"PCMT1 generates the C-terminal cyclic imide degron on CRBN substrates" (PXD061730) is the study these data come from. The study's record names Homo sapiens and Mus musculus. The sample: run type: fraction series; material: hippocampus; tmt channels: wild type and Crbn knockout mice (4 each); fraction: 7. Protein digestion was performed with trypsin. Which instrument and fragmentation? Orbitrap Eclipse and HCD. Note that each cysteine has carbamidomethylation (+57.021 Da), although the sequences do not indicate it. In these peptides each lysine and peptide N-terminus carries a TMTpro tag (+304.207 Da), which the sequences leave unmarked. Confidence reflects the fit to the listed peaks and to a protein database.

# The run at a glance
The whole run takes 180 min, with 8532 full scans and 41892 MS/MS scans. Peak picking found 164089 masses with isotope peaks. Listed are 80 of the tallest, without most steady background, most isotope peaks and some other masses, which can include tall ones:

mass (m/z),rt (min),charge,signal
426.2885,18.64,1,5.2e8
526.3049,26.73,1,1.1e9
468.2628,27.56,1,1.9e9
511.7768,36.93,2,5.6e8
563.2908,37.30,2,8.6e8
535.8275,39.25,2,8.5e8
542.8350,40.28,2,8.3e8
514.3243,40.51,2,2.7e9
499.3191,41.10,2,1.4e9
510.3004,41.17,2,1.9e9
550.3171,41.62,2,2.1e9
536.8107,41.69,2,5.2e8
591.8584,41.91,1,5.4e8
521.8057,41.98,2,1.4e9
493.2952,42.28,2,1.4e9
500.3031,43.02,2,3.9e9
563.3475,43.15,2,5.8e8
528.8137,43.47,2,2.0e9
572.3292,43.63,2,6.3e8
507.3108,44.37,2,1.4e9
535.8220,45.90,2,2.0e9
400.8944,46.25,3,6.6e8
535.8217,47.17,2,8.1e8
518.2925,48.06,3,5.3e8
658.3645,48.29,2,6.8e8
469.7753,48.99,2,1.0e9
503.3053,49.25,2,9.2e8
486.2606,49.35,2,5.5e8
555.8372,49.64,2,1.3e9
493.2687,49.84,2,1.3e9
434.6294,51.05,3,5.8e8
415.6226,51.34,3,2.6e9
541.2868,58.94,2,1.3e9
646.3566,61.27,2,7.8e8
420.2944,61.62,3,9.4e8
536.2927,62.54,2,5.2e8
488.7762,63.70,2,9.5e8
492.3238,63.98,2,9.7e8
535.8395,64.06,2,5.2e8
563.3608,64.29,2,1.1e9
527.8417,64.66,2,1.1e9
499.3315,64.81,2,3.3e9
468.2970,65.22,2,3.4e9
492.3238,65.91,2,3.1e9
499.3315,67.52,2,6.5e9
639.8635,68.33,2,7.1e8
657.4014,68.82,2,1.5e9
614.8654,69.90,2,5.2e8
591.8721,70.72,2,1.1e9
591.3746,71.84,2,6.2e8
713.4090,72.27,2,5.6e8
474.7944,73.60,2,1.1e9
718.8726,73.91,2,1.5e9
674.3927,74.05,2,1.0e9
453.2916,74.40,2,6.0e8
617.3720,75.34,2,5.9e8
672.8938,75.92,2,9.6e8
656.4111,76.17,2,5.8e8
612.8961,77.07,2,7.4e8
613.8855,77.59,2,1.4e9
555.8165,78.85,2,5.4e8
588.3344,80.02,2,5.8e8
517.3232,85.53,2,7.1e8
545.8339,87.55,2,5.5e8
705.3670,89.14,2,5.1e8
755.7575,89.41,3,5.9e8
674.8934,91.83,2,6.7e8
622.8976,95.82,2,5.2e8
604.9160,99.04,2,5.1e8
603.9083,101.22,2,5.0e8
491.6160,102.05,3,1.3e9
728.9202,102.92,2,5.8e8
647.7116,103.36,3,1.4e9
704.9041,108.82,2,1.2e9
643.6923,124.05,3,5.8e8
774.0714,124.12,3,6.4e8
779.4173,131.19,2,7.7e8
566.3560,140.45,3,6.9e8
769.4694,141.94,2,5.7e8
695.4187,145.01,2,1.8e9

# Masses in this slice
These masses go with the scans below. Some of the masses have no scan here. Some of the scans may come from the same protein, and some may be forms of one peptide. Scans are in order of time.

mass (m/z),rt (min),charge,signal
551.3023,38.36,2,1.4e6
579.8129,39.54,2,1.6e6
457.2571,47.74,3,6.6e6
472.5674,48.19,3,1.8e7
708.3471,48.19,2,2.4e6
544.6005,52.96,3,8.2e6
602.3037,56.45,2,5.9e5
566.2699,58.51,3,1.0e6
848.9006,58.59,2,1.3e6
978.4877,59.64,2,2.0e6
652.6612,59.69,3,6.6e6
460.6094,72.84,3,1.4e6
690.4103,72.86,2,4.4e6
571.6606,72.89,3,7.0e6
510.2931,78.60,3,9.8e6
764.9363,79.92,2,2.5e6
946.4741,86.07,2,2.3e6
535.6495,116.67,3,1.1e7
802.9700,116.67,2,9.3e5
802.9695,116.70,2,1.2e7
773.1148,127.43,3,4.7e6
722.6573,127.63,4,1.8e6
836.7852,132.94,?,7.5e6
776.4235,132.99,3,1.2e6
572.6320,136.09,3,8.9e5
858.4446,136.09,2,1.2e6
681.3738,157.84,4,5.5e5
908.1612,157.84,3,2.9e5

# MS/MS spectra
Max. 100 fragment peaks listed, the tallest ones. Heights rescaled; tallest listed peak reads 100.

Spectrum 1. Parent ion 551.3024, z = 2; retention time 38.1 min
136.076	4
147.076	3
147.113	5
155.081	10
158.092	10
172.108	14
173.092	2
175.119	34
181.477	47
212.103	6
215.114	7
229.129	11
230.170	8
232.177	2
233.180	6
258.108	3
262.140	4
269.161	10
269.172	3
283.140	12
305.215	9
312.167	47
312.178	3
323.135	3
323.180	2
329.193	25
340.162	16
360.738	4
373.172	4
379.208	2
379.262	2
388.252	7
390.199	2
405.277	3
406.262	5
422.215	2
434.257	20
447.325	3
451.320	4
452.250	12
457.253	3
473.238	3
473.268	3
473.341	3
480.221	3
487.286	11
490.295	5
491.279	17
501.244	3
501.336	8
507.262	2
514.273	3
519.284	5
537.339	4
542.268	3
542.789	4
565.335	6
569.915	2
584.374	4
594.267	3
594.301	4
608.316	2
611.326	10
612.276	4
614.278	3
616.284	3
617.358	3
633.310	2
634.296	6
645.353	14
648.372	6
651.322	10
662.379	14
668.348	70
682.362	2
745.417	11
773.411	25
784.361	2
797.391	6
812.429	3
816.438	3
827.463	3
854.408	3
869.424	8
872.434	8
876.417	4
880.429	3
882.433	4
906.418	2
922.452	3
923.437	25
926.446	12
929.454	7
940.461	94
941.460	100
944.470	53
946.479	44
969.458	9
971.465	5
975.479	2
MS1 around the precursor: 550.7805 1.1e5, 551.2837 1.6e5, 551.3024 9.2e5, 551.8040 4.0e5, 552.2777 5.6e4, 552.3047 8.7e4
Assignments: y(1) +R at 175.119, y(3) +PG at 329.193, y(4) +Q at 457.253, y(4)²⁺ at 229.129, y(5) +G at 514.273, y(6) +P at 611.326, y(7) +G at 668.348, b(1) +E at 434.257, b(2) +G at 491.279, b(4) +PG at 645.353, b(5) +Q at 773.411, y(1)-NH3 at 158.092, y(2)-NH3 at 215.114, y(3)-NH3 at 312.167, y(6)-NH3 at 594.301, y(7)-NH3 at 651.322, b(2)-H2O at 473.268, a(1) at 406.262, a(4) at 617.358, a(5) at 745.417, precursor-NH3²⁺ at 542.789, internal GPG at 212.103, internal PGQ at 283.140, internal GPGQ at 340.162, intact tag at 305.215
Possible sequences:
1. EGPGQPGR | secure
From: PHD and RING finger domain-containing protein 1 (Phrf1, A6H619)

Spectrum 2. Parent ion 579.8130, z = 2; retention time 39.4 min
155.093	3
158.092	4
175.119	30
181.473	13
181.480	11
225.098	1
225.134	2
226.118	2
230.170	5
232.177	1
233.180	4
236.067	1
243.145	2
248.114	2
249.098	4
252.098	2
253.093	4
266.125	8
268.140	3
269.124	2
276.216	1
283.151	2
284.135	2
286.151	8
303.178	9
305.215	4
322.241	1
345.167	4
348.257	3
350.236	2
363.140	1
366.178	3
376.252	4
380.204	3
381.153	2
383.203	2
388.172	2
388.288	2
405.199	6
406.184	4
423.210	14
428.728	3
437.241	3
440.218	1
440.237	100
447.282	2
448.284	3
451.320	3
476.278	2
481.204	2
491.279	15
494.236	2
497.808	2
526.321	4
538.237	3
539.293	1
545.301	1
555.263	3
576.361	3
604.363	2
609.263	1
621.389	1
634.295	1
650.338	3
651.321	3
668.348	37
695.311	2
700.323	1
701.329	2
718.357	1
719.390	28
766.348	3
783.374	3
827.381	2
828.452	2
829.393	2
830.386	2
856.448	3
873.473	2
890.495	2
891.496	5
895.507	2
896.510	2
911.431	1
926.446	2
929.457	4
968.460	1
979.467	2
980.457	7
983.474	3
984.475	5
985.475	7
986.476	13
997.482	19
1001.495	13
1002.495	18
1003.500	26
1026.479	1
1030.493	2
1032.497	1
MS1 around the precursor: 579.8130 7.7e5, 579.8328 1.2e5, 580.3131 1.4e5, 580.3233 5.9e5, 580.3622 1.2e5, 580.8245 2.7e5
Assignments: y(1) +R at 175.119, y(2) +Q at 303.178, y(3) +H at 440.237, y(4) +D at 555.263, y(5) +L at 668.348, y(6) +D at 783.374, b(1) +A at 376.252, b(2) +D at 491.279, b(3) +L at 604.363, b(4) +D at 719.390, b(5) +H at 856.448, b(5)²⁺ at 428.728, y(1)-NH3 at 158.092, y(2)-NH3 at 286.151, y(3)-NH3 at 423.210, y(4)-NH3 at 538.237, y(5)-H2O at 650.338, y(5)-NH3 at 651.321, y(6)-NH3 at 766.348, a(1) at 348.257, a(5) at 828.452, internal DH-CO at 225.098, internal DH at 253.093, internal HQ at 266.125, internal LDH at 366.178, internal DHQ at 381.153, internal DLDH at 481.204, internal LDHQ at 494.236, intact tag at 305.215
Possible sequences:
1. ADLDHQR | secure
From: Ras-related protein R-Ras2 (Rras2, P62071)

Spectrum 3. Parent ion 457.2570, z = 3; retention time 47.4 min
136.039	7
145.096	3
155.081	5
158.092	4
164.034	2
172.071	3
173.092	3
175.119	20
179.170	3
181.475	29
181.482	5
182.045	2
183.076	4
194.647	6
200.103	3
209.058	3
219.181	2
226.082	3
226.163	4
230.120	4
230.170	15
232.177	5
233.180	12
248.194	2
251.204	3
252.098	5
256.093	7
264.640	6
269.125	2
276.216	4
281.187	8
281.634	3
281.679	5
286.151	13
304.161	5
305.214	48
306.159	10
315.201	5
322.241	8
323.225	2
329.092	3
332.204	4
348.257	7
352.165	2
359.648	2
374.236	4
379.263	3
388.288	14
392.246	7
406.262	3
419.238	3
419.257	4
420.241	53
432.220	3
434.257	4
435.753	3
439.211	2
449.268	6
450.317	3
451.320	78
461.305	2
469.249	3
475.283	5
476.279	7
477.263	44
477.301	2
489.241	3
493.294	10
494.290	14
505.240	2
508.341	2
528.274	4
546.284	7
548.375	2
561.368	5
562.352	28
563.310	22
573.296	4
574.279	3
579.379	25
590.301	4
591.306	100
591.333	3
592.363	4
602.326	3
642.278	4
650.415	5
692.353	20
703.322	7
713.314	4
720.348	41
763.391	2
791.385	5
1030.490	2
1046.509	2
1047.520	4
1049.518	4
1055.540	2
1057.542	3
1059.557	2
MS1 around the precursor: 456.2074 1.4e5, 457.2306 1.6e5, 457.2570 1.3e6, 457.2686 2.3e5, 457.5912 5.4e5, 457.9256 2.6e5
Assignments: y(1) +K at 451.320, y(1)²⁺ at 226.163, y(2) +Q at 579.379, y(3) +A at 650.415, b(1) +N[Deamidated] at 420.241, b(2) +G at 477.263, b(3) +N at 591.306, b(4) +E at 720.348, b(5) +A at 791.385, y(2)-H2O at 561.368, y(2)-NH3 at 562.352, y(2)-NH3²⁺ at 281.679, b(3)-H2O at 573.296, b(3)-NH3 at 574.279, b(4)-NH3 at 703.322, a(1) at 392.246, a(2) at 449.268, a(3) at 563.310, a(4) at 692.353, a(5) at 763.391, internal GN at 172.071, internal AQ at 200.103, intact tag at 305.214
Possible sequences:
1. N[Deamidated]GNEAQK | secure
From: Isovaleryl-CoA dehydrogenase, mitochondrial (Ivd, Q9JHI5)

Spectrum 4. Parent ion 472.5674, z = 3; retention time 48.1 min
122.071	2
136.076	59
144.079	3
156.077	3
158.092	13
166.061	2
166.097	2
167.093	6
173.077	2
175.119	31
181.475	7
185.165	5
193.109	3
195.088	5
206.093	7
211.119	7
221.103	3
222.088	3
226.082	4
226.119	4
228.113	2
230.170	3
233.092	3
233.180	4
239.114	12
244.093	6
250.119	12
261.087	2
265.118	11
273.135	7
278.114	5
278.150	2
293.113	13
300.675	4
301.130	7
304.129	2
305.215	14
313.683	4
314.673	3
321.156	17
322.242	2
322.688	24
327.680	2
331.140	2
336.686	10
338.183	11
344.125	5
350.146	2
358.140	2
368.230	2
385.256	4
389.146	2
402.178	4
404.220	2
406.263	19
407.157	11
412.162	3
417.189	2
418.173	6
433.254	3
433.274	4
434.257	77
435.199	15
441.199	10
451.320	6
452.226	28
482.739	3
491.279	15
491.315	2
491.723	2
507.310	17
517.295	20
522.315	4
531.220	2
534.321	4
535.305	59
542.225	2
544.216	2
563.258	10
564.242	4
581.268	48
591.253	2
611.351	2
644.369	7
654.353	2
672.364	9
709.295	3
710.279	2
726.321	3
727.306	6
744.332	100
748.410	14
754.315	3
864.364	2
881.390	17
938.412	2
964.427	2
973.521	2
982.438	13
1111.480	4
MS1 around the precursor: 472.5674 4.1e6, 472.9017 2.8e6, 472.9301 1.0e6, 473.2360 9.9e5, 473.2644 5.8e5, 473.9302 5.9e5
Assignments: y(1) +R at 175.119, y(2) +Y at 338.183, y(3) +N at 452.226, y(4) +E at 581.268, y(5) +Y at 744.332, y(6) +H at 881.390, y(6)²⁺ at 441.199, y(7) +T at 982.438, y(7)²⁺ at 491.723, b(1) +E at 434.257, b(2) +T at 535.305, b(3) +H at 672.364, b(3)²⁺ at 336.686, b(5)²⁺ +YE at 482.739, y(1)-NH3 at 158.092, y(2)-NH3 at 321.156, y(3)-NH3 at 435.199, y(4)-H2O at 563.258, y(4)-NH3 at 564.242, y(5)-H2O at 726.321, y(5)-NH3 at 727.306, y(6)-NH3 at 864.364, y(7)-H2O at 964.427, b(2)-H2O at 517.295, b(3)-H2O at 654.353, b(3)-H2O²⁺ at 327.680, a(1) at 406.263, a(2) at 507.310, a(3) at 644.369, internal TH-CO at 211.119, internal TH-H2O at 221.103, internal EN-H2O at 226.082, internal TH at 239.114, internal EN at 244.093, internal NY-CO at 250.119, internal YE-CO at 265.118, internal HY-CO at 273.135, internal NY at 278.114, internal YE at 293.113, internal HY at 301.130, internal YEN-H2O at 389.146, internal THY at 402.178, internal YEN at 407.157, internal THYE at 531.220, internal HYEN at 544.216, imm. Y at 136.076, intact tag at 305.215
Possible sequences:
1. ETHYENYR | secure
From: Septin-4 (Septin4, P28661)

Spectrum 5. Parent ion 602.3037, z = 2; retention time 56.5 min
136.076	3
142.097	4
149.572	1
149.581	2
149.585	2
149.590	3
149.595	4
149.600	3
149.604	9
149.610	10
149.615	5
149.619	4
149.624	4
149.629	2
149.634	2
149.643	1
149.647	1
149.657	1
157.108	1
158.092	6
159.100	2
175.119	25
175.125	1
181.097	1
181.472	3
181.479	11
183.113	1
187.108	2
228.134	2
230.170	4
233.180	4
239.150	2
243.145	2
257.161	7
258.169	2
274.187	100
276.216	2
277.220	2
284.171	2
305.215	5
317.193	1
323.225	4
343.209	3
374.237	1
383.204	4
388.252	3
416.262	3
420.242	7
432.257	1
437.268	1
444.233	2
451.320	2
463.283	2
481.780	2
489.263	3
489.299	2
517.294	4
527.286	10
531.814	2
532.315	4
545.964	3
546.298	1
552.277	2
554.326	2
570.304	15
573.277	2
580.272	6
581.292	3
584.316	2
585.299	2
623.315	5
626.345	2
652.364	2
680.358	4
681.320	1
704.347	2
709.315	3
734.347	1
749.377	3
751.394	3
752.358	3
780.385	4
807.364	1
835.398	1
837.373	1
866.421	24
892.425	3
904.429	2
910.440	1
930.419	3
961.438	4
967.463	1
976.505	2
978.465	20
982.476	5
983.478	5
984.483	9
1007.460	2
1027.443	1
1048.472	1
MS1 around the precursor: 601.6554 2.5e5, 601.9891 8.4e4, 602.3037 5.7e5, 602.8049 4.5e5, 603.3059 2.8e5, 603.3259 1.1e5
Assignments: y(1) +R at 175.119, y(2) +V at 274.187, y(5) +YAD at 623.315, y(6) +E at 752.358, b(2) +M[Oxidation]E at 581.292, b(5) +YAD at 930.419, y(1)-H2O at 157.108, y(1)-NH3 at 158.092, y(2)-NH3 at 257.161, y(6)-H2O at 734.347, b(2)-CH4SO at 517.294, b(3)-CH4SO at 680.358, b(4)-CH4SO at 751.394, b(5)-CH4SO at 866.421, precursor-CH4SO²⁺ at 570.304, imm. Y at 136.076, intact tag at 305.215
Possible sequences:
1. M[Oxidation]EYADVR | probable
From: Geranylgeranyl transferase type-2 subunit alpha (Rabggta, Q9JHK4)

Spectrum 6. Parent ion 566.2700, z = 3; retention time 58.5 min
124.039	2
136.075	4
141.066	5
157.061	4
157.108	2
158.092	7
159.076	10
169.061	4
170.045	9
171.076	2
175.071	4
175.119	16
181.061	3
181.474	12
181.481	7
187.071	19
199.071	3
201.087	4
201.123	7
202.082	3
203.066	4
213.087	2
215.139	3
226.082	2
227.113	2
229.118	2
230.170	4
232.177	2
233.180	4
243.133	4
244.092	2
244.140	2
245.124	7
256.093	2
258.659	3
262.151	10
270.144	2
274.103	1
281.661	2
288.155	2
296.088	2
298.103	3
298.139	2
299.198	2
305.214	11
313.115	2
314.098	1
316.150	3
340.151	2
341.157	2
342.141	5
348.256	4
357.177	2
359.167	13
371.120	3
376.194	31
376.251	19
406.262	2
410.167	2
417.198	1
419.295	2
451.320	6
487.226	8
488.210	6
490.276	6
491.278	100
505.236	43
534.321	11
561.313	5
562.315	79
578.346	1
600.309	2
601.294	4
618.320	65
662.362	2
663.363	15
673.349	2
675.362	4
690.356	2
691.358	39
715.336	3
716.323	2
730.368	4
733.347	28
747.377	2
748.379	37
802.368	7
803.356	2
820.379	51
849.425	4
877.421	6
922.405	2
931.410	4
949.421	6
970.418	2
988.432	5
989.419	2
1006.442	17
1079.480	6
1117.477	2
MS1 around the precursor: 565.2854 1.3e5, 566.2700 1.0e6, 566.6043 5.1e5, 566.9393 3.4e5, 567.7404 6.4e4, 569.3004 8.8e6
Assignments: y(1) +R at 175.119, y(2) +S at 262.151, y(3) +N at 376.194, y(4) +E at 505.236, y(5) +L at 618.320, y(6) +D at 733.347, y(7) +S at 820.379, y(8) +E at 949.421, y(9) +G at 1006.442, b(1) +A at 376.251, b(2) +D at 491.278, b(3) +A at 562.315, b(4) +E at 691.358, b(5) +G at 748.379, b(6) +E at 877.421, b(8) +SD at 1079.480, y(1)-H2O at 157.108, y(1)-NH3 at 158.092, y(2)-H2O at 244.140, y(2)-NH3 at 245.124, y(3)-NH3 at 359.167, y(4)-H2O at 487.226, y(4)-NH3 at 488.210, y(5)-H2O at 600.309, y(5)-NH3 at 601.294, y(6)-H2O at 715.336, y(6)-NH3 at 716.323, y(7)-H2O at 802.368, y(7)-NH3 at 803.356, y(8)-H2O at 931.410, y(9)-H2O at 988.432, y(9)-NH3 at 989.419, y(10)-H2O at 1117.477, b(4)-H2O at 673.349, b(5)-H2O at 730.368, a(1) at 348.256, a(3) at 534.321, a(4) at 663.363, a(6) at 849.425, internal DA-CO at 159.076, internal SD-CO at 175.071, internal DA at 187.071, internal AE at 201.087, internal DL-CO at 201.123, internal NS at 202.082, internal SD at 203.066, internal LE-CO at 215.139, internal EN-H2O at 226.082, internal DL at 229.118, internal LE at 243.133, internal EN at 244.092, internal GES-H2O at 256.093, internal GES at 274.103, internal SDL-H2O at 298.139, internal SDL at 316.150, internal LEN at 357.177, intact tag at 305.214
Possible sequences:
1. ADAEGESDLENSR | secure
From: Talin-1 (Tln1, P26039)

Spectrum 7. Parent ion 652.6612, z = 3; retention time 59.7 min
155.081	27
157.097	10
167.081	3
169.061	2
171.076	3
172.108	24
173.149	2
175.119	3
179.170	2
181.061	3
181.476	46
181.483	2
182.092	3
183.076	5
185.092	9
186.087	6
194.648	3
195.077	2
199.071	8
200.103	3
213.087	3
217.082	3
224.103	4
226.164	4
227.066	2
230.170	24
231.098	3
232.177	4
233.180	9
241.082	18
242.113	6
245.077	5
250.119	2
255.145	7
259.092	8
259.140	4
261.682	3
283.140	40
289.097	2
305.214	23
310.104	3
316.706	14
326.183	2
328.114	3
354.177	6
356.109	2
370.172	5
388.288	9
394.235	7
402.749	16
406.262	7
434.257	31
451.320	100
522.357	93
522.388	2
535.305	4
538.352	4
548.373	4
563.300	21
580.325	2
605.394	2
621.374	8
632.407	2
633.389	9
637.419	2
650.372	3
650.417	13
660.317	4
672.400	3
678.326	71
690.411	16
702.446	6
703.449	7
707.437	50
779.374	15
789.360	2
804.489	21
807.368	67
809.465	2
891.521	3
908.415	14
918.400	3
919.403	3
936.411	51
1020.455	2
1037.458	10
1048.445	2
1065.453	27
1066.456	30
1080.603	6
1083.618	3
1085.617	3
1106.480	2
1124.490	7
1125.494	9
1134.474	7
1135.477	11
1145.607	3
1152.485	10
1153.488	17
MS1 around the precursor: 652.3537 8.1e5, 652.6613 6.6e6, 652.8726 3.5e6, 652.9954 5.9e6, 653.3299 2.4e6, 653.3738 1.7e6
Assignments: y(1) +K at 451.320, y(1)²⁺ at 226.164, y(2) +A at 522.357, y(2)²⁺ at 261.682, y(3) +Q at 650.417, y(4) +G at 707.437, y(5) +P at 804.489, y(5)²⁺ at 402.749, y(6) +S at 891.521, b(1) +E at 434.257, b(2) +E at 563.300, b(3) +D at 678.326, b(4) +E at 807.368, b(5) +E at 936.411, b(6) +E at 1065.453, b(7) +S at 1152.485, y(3)-H2O at 632.407, y(3)-NH3 at 633.389, y(4)-NH3 at 690.411, y(5)-NH3²⁺ at 394.235, b(3)-H2O at 660.317, b(4)-H2O at 789.360, b(5)-H2O at 918.400, b(7)-H2O at 1134.474, a(1) at 406.262, a(2) at 535.305, a(4) at 779.374, a(5) at 908.415, a(6) at 1037.458, a(7) at 1124.490, internal PG at 155.081, internal SP-CO at 157.097, internal SP-H2O at 167.081, internal QA-CO at 172.108, internal SP at 185.092, internal GQ at 186.087, internal ES-H2O at 199.071, internal QA at 200.103, internal ES at 217.082, internal SPG-H2O at 224.103, internal ED-H2O at 227.066, internal EE-CO at 231.098, internal EE-H2O at 241.082, internal SPG at 242.113, internal ED at 245.077, internal EE at 259.092, internal PGQ at 283.140, internal PGQA at 354.177, internal SPGQ at 370.172, intact tag at 305.214, b(6) 13C at 1066.456, a(7) 13C at 1125.494
Possible sequences:
1. EEDEEESPGQAK | secure
From: Calreticulin (Calr, P14211)

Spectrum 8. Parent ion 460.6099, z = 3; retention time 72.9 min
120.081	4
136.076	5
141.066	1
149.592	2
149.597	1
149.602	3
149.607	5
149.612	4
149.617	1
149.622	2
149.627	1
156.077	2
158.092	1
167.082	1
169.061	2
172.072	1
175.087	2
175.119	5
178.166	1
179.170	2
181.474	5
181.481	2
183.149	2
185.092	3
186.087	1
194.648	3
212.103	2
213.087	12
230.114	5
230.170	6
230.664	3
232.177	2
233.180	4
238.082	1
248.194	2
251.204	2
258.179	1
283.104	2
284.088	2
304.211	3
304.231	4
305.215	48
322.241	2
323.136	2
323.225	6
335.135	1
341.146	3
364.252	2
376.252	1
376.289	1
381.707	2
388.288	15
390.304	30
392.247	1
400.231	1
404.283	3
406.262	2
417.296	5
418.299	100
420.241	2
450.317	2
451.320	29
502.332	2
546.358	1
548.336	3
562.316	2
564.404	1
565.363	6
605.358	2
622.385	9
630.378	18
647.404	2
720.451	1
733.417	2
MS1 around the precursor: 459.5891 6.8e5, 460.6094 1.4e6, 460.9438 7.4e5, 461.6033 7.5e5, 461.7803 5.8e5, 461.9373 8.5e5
Assignments: y(1) +K at 451.320, y(2) +N at 565.363, y(3) +G at 622.385, b(1) +L at 418.299, b(3) +PD at 630.378, y(2)-NH3 at 548.336, y(3)-NH3 at 605.358, y(4)-NH3 at 733.417, a(1) at 390.304, internal QG-CO at 158.092, internal GN at 172.072, internal PD-CO at 185.092, internal QG at 186.087, internal PD at 213.087, internal PDQ at 341.146, intact tag at 305.215
Possible sequences:
1. LPDQGNK | probable
From: Large ribosomal subunit protein mL48 (Mrpl48, Q8JZS9)

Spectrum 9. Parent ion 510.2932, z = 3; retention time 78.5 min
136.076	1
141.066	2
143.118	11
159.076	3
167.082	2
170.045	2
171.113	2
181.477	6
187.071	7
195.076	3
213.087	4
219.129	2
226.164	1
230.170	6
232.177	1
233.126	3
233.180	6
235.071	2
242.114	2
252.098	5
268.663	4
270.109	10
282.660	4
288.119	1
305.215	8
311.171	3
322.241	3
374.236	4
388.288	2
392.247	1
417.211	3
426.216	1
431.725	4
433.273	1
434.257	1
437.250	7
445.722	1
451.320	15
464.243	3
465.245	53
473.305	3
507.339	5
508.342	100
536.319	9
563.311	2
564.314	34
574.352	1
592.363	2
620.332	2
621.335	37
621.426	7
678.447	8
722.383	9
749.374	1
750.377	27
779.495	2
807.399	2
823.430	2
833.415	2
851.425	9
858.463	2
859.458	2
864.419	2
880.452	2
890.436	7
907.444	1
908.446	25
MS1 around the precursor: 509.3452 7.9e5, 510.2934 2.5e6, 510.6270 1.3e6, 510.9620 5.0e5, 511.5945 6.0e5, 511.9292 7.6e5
Assignments: y(1) +K at 451.320, y(1)²⁺ at 226.164, y(2) +G at 508.342, y(3) +I at 621.426, y(4) +G at 678.447, y(5) +T at 779.495, b(1) +C at 465.245, b(2) +V at 564.314, b(3) +G at 621.335, b(4) +E at 750.377, b(5) +T at 851.425, b(6) +G at 908.446, b(5)-H2O at 833.415, b(6)-H2O at 890.436, a(1) at 437.250, a(2) at 536.319, a(4) at 722.383, a(5) at 823.430, a(6) at 880.452, internal TG-H2O at 141.066, internal GI-CO at 143.118, internal TG at 159.076, internal GI at 171.113, internal GE at 187.071, internal GET-H2O at 270.109, internal GET at 288.119, intact tag at 305.215
Possible sequences:
1. CVGETGIGK | uncertain
2. CVGETGLGK | uncertain
I/L variants: identical fragment masses.
From: Septin-8 (Septin8, Q8CHH9) (or a close relative)

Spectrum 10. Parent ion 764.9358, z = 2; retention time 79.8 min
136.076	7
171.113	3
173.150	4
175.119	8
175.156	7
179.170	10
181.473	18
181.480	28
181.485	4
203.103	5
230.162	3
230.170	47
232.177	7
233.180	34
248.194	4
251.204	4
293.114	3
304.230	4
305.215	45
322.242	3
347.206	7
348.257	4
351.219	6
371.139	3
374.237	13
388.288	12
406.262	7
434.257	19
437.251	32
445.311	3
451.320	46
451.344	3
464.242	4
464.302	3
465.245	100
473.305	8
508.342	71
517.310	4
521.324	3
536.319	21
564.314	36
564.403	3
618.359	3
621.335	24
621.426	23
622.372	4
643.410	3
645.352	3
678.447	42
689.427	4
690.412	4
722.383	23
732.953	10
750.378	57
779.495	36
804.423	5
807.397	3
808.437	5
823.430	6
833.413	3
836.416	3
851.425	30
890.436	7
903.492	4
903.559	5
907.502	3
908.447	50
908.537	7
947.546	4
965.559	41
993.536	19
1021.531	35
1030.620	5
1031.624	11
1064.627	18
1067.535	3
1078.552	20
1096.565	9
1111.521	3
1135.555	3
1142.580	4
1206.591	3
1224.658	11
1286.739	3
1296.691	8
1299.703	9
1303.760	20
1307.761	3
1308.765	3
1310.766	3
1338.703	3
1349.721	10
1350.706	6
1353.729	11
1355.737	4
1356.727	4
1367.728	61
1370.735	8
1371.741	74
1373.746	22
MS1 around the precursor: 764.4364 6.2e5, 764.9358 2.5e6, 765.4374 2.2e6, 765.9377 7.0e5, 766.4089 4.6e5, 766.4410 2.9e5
Assignments: y(1) +K at 451.320, y(2) +G at 508.342, y(3) +I at 621.426, y(4) +G at 678.447, y(5) +T at 779.495, y(6) +E at 908.537, y(7) +G at 965.559, y(8) +V at 1064.627, b(1) +C at 465.245, b(2) +V at 564.314, b(3) +G at 621.335, b(4) +E at 750.378, b(5) +T at 851.425, b(6) +G at 908.447, b(7) +I at 1021.531, b(8) +G at 1078.552, y(7)-H2O at 947.546, b(5)-H2O at 833.413, b(6)-H2O at 890.436, a(1) at 437.251, a(2) at 536.319, a(4) at 722.383, a(5) at 823.430, a(7) at 993.536, internal GI at 171.113, intact tag at 305.215
Possible sequences:
1. CVGETGIGK | uncertain
2. CVGETGLGK | uncertain
I/L variants: identical fragment masses.
From: Septin-8 (Septin8, Q8CHH9) (or a close relative)

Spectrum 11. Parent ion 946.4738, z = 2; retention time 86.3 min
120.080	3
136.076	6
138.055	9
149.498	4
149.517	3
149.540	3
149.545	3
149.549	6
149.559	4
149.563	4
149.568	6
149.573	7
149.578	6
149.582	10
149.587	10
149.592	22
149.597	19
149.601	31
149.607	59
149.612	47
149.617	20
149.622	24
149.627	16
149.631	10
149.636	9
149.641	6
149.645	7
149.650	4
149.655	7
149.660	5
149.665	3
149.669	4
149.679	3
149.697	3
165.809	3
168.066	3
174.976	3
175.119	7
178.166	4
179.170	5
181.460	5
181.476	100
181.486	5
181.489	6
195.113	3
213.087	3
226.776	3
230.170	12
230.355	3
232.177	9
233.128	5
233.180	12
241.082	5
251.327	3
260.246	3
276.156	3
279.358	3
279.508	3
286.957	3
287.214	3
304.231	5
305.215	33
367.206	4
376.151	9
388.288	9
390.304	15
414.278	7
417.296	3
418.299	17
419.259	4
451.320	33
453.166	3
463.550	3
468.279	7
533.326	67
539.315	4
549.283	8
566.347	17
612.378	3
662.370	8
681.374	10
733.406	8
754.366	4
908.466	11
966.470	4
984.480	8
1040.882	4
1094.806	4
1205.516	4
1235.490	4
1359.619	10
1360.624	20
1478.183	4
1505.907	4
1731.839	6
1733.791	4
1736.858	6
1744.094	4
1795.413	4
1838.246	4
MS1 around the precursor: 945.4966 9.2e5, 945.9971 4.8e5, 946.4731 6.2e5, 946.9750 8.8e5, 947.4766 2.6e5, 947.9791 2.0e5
Assignments: y(1) +K at 451.320, y(2) +D at 566.347, y(3) +D at 681.374, y(6) +SSE at 984.480, y(9) +PYD at 1359.619, b(1) +L at 418.299, b(2) +D at 533.326, b(5) +PYD at 908.466, y(6)-H2O at 966.470, a(1) at 390.304, internal DPY at 376.151, imm. Y at 136.076, intact tag at 305.215
Possible sequences:
1. LDPYDSSEDDK | favoured
From: Septin-4 (Septin4, P28661), if the peptide is right

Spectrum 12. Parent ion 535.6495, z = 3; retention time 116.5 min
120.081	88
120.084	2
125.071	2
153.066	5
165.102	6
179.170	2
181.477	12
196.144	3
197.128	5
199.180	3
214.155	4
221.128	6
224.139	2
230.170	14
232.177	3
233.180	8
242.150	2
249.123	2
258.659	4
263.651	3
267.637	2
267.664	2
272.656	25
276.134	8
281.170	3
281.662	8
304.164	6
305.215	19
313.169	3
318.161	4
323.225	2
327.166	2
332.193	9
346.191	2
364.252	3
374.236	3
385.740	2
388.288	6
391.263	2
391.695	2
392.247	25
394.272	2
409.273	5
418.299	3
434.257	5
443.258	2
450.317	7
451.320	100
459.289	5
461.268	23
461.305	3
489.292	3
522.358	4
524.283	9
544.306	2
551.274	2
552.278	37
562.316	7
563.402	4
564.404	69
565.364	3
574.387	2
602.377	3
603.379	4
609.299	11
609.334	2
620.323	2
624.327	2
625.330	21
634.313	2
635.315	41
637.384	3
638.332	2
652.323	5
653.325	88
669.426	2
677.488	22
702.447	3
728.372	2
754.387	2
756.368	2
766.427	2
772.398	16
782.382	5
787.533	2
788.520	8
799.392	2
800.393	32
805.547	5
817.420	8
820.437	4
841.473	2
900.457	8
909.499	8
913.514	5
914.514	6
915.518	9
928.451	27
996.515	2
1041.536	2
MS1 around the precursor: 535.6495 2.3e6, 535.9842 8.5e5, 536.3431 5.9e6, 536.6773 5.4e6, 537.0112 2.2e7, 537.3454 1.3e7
Assignments: y(1) +K at 451.320, y(2) +L at 564.404, y(3) +L at 677.488, y(4) +Q at 805.547, b(1) +S at 392.247, b(2) +C at 552.278, b(3) +T at 653.325, b(4) +F at 800.393, b(5) +Q at 928.451, b(6) +L at 1041.536, y(4)-H2O at 787.533, y(4)-NH3 at 788.520, b(3)-H2O at 635.315, b(4)-H2O at 782.382, a(1) at 364.252, a(2) at 524.283, a(3) at 625.330, a(4) at 772.398, a(5) at 900.457, internal QL-CO at 214.155, internal TF-CO at 221.128, internal QL at 242.150, internal TF at 249.123, internal FQ at 276.134, imm. F at 120.081, intact tag at 305.215
Possible sequences:
1. SCTFQLLK | secure
From: Myotubularin-related protein 5 (Sbf1, Q6ZPE2)

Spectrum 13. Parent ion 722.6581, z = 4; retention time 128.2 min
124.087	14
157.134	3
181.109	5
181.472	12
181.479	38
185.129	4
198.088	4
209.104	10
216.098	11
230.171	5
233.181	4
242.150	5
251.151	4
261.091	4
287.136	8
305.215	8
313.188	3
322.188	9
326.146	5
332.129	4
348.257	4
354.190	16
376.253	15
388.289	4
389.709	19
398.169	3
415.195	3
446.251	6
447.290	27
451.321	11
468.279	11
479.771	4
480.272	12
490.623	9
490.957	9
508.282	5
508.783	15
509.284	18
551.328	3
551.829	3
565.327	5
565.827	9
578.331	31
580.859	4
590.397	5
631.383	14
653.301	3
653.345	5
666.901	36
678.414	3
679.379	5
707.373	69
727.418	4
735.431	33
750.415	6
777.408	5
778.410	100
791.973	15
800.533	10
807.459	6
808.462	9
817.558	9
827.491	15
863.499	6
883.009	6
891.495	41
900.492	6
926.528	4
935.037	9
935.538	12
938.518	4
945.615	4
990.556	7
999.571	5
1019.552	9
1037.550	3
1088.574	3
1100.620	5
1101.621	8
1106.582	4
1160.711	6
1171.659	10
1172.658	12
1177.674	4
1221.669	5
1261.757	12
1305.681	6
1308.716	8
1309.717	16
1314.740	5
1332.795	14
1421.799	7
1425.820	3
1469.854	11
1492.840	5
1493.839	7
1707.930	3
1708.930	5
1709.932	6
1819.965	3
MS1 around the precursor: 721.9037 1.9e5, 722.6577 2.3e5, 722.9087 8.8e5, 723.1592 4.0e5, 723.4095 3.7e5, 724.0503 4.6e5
Assignments: y(1) +K at 451.321, y(4) +PLR at 817.558, y(5) +Q at 945.615, y(7) +SQ at 1160.711, y(7)²⁺ at 580.859, y(8) +T at 1261.757, y(8)²⁺ at 631.383, y(9) +A at 1332.795, y(9)²⁺ at 666.901, y(10) +H at 1469.854, y(10)²⁺ at 735.431, y(10)³⁺ at 490.623, y(11)²⁺ +L at 791.973, y(12)²⁺ +A at 827.491, y(14)²⁺ +SQ at 935.037, b(1) +A at 376.253, b(2) +A at 447.290, b(3) +M at 578.331, b(4) +E at 707.373, b(5) +A at 778.410, b(6) +L at 891.495, b(7) +Q at 1019.552, b(8) +S at 1106.582, b(10) +QA at 1305.681, y(2)-NH3 at 590.397, y(4)-NH3 at 800.533, y(13)-NH3²⁺ at 883.009, y(14)-NH3²⁺ at 926.528, y(15)-NH3²⁺ at 990.556, b(8)-H2O at 1088.574, a(1) at 348.257, a(4) at 679.379, a(5) at 750.415, a(6) at 863.499, internal AL-CO at 157.134, internal HA-CO at 181.109, internal AL at 185.129, internal QS-H2O at 198.088, internal HA at 209.104, internal QS at 216.098, internal LQ at 242.150, internal LH at 251.151, internal ME at 261.091, internal SQA at 287.136, internal ALQ at 313.188, internal ALH at 322.188, internal AME at 332.129, internal QSQA at 415.195, intact tag at 305.215, y(10)³⁺ 13C at 490.957, y(14)²⁺ 13C at 935.538
Possible sequences:
1. AAMEALQSQALHATSQQPLRK | secure
From: Septin-8 (Septin8, Q8CHH9)

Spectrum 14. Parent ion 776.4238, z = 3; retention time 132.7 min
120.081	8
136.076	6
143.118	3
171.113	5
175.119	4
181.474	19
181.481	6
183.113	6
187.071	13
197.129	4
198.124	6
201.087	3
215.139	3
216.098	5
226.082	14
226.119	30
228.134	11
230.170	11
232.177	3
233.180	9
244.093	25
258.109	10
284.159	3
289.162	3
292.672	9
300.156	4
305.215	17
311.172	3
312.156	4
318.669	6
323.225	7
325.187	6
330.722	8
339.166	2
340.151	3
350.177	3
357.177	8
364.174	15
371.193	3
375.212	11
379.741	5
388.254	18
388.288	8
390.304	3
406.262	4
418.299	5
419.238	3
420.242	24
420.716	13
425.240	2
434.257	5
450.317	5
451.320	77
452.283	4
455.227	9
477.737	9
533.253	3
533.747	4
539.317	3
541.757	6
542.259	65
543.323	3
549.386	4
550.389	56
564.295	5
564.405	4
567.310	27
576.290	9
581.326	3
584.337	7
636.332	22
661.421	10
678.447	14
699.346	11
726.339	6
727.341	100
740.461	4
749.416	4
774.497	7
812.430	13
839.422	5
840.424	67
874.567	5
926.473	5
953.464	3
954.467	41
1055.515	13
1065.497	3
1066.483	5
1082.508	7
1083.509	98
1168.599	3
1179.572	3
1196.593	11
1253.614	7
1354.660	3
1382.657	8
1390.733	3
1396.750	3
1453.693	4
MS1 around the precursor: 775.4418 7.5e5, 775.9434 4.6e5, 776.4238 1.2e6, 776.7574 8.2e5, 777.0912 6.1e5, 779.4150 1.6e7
Assignments: y(1) +K at 451.320, y(2) +V at 550.389, y(3) +Q at 678.447, y(4)²⁺ +P at 388.254, y(5) +V at 874.567, b(1) +D at 420.242, b(2) +F at 567.310, b(3) +C at 727.341, b(4) +L at 840.424, b(5) +N at 954.467, b(6) +E at 1083.509, b(7) +I at 1196.593, b(8) +G at 1253.614, b(9) +E at 1382.657, b(10) +A at 1453.693, y(3)-NH3 at 661.421, y(4)-NH3²⁺ at 379.741, b(6)-H2O at 1065.497, b(6)-NH3 at 1066.483, b(7)-NH3 at 1179.572, a(2) at 539.317, a(3) at 699.346, a(4) at 812.430, a(5) at 926.473, a(6) at 1055.515, a(7) at 1168.599, a(9) at 1354.660, internal IG-CO at 143.118, internal IG at 171.113, internal GE at 187.071, internal VP at 197.129, internal PQ-CO at 198.124, internal EA at 201.087, internal NE-CO at 216.098, internal NE-H2O at 226.082, internal PQ at 226.119, internal LN at 228.134, internal NE at 244.093, internal GEA at 258.109, internal EIG at 300.156, internal VPQ at 325.187, internal LNE-H2O at 339.166, internal LNE at 357.177, internal IGEA at 371.193, imm. F at 120.081, intact tag at 305.215
Possible sequences:
1. DFCLNEIGEAVPQVK | secure
From: G protein-coupled receptor kinase 3 (Grk3, Q3UYH7)

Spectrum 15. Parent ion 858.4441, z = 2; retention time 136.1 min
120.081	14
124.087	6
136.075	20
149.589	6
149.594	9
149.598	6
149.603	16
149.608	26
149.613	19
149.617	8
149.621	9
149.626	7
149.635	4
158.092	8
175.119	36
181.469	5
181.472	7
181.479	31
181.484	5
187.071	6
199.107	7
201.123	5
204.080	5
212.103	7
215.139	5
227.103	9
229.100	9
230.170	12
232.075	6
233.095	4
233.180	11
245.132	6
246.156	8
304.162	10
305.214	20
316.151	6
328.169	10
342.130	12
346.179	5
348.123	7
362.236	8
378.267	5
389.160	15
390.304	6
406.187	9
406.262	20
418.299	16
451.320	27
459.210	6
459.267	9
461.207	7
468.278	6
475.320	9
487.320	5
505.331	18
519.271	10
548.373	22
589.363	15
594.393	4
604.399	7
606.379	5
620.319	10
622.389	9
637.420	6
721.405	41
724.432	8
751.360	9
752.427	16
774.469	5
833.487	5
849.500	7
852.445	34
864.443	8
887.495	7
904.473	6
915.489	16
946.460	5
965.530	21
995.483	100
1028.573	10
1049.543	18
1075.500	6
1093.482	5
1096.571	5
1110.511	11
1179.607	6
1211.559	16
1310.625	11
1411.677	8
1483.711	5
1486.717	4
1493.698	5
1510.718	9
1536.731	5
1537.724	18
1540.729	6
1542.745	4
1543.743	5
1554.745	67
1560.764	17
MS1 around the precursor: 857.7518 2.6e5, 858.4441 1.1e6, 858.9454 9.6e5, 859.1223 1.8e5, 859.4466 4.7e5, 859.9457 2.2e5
Assignments: y(1) +R at 175.119, y(2) +A at 246.156, y(3) +C at 406.187, y(4) +I at 519.271, y(5) +T at 620.319, y(6) +M at 751.360, y(7) +L at 864.443, y(8) +M at 995.483, y(9) +D at 1110.511, y(10) +T at 1211.559, y(11) +V at 1310.625, b(1) +T at 406.262, b(2) +V at 505.331, b(3) +T at 606.379, b(4) +D at 721.405, b(5) +M at 852.445, b(6) +L at 965.530, b(7) +M at 1096.571, y(1)-NH3 at 158.092, y(3)-NH3 at 389.160, y(9)-NH3 at 1093.482, b(2)-H2O at 487.320, b(8)-H2O at 1179.607, a(1) at 378.267, internal VTD at 316.151, internal LMT-H2O at 328.169, internal LMT at 346.179, internal TDM at 348.123, internal LMTI at 459.267, internal TDML at 461.207, intact tag at 305.214
Possible sequences:
1. TVTDMLMTICAR | secure
From: Talin-1 (Tln1, P26039)

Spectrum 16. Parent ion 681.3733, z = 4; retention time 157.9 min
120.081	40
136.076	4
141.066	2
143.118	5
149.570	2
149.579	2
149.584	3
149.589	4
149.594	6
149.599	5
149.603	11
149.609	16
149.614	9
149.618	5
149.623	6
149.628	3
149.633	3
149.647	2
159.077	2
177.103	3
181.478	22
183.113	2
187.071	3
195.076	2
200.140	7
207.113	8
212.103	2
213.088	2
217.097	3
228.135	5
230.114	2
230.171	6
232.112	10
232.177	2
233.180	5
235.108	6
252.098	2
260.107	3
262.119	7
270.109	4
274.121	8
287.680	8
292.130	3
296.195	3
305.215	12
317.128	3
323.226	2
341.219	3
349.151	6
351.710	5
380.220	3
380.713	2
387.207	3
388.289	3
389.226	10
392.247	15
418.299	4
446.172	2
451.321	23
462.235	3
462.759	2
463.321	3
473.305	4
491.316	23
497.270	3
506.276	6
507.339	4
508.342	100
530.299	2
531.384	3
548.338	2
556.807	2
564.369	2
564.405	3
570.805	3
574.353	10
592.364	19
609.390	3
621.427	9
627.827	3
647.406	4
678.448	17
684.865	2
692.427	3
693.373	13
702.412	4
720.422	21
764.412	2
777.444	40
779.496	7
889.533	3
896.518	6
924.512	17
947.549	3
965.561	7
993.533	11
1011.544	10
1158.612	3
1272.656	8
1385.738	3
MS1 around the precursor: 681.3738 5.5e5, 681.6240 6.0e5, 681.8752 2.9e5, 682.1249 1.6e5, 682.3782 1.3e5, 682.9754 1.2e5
Assignments: y(1) +K at 451.321, y(2) +G at 508.342, y(3) +I at 621.427, y(4) +G at 678.448, y(5) +T at 779.496, y(7) +GE at 965.561, b(1) +S at 392.247, b(2) +V at 491.316, b(3) +T at 592.364, b(4) +Q at 720.422, b(5) +G at 777.444, b(6) +F at 924.512, b(7) +S at 1011.544, b(8) +F at 1158.612, b(9) +N at 1272.656, b(10) +I at 1385.738, y(7)-H2O at 947.549, b(2)-H2O at 473.305, b(3)-H2O at 574.353, b(4)-H2O at 702.412, b(7)-H2O at 993.533, a(2) at 463.321, a(3) at 564.369, a(4) at 692.427, a(6) at 896.518, internal TG-H2O at 141.066, internal TG at 159.077, internal GE at 187.071, internal NI-CO at 200.140, internal FS-CO at 207.113, internal TQ-H2O at 212.103, internal FS-H2O at 217.097, internal NI at 228.135, internal TQ at 230.114, internal CV-CO at 232.112, internal FS at 235.108, internal CV at 260.107, internal FN at 262.119, internal LC at 274.121, internal GFS at 292.130, internal CVG at 317.128, internal NIL at 341.219, internal SFN at 349.151, internal ILC at 387.207, internal CVGE at 446.172, internal SFNI at 462.235, imm. F at 120.081, intact tag at 305.215
Possible sequences:
1. SVTQGFSFNILCVGETGIGK | secure
From: Septin-8 (Septin8, Q8CHH9)

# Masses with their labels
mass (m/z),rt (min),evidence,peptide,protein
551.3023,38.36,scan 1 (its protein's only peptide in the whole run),EGPGQPGR,Phrf1 (rests on one peptide)
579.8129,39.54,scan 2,ADLDHQR,Rras2
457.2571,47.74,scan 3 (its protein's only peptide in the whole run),N[Deamidated]GNEAQK,Ivd (rests on one peptide)
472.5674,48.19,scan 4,ETHYENYR,Septin4
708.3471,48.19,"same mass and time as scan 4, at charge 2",ETHYENYR,Septin4
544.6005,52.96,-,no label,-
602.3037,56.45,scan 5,M[Oxidation]EYADVR,Rabggta
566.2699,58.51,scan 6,ADAEGESDLENSR,Tln1
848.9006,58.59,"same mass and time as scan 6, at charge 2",ADAEGESDLENSR,Tln1
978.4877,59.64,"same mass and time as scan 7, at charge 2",EEDEEESPGQAK,Calr
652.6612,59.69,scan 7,EEDEEESPGQAK,Calr
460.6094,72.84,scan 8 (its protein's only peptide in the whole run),LPDQGNK,Mrpl48 (rests on one peptide)
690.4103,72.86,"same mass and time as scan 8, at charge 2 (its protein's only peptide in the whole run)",LPDQGNK,Mrpl48 (rests on one peptide)
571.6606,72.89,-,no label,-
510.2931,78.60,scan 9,CVGETGIGK (I or L uncertain),Septin8 (or a close relative)
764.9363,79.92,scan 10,CVGETGIGK (I or L uncertain),Septin8 (or a close relative)
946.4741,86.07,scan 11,LDPYDSSEDDK (uncertain),"Septin4, if the peptide is right"
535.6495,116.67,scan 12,SCTFQLLK,Sbf1
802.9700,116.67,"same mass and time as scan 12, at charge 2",SCTFQLLK,Sbf1
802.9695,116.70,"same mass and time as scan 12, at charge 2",SCTFQLLK,Sbf1
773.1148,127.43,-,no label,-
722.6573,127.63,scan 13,AAMEALQSQALHATSQQPLRK,Septin8
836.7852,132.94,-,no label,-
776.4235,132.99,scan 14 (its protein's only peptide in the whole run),DFCLNEIGEAVPQVK,Grk3 (rests on one peptide)
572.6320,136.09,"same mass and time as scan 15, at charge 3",TVTDMLMTICAR,Tln1
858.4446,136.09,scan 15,TVTDMLMTICAR,Tln1
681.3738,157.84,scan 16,SVTQGFSFNILCVGETGIGK,Septin8
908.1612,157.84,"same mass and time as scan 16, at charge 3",SVTQGFSFNILCVGETGIGK,Septin8

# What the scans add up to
- Scans 6 and 15: 2 peptides of Talin-1 (Tln1, P26039). These scans cover residues 107-118 and 842-854 of its 2541 residues.
- Scans 9, 10, 13 and 16: 3 peptides of Septin-8 (Septin8, Q8CHH9). These scans cover residues 38-57 and 403-423 of its 429 residues. 1 of the peptides could also come from a close relative.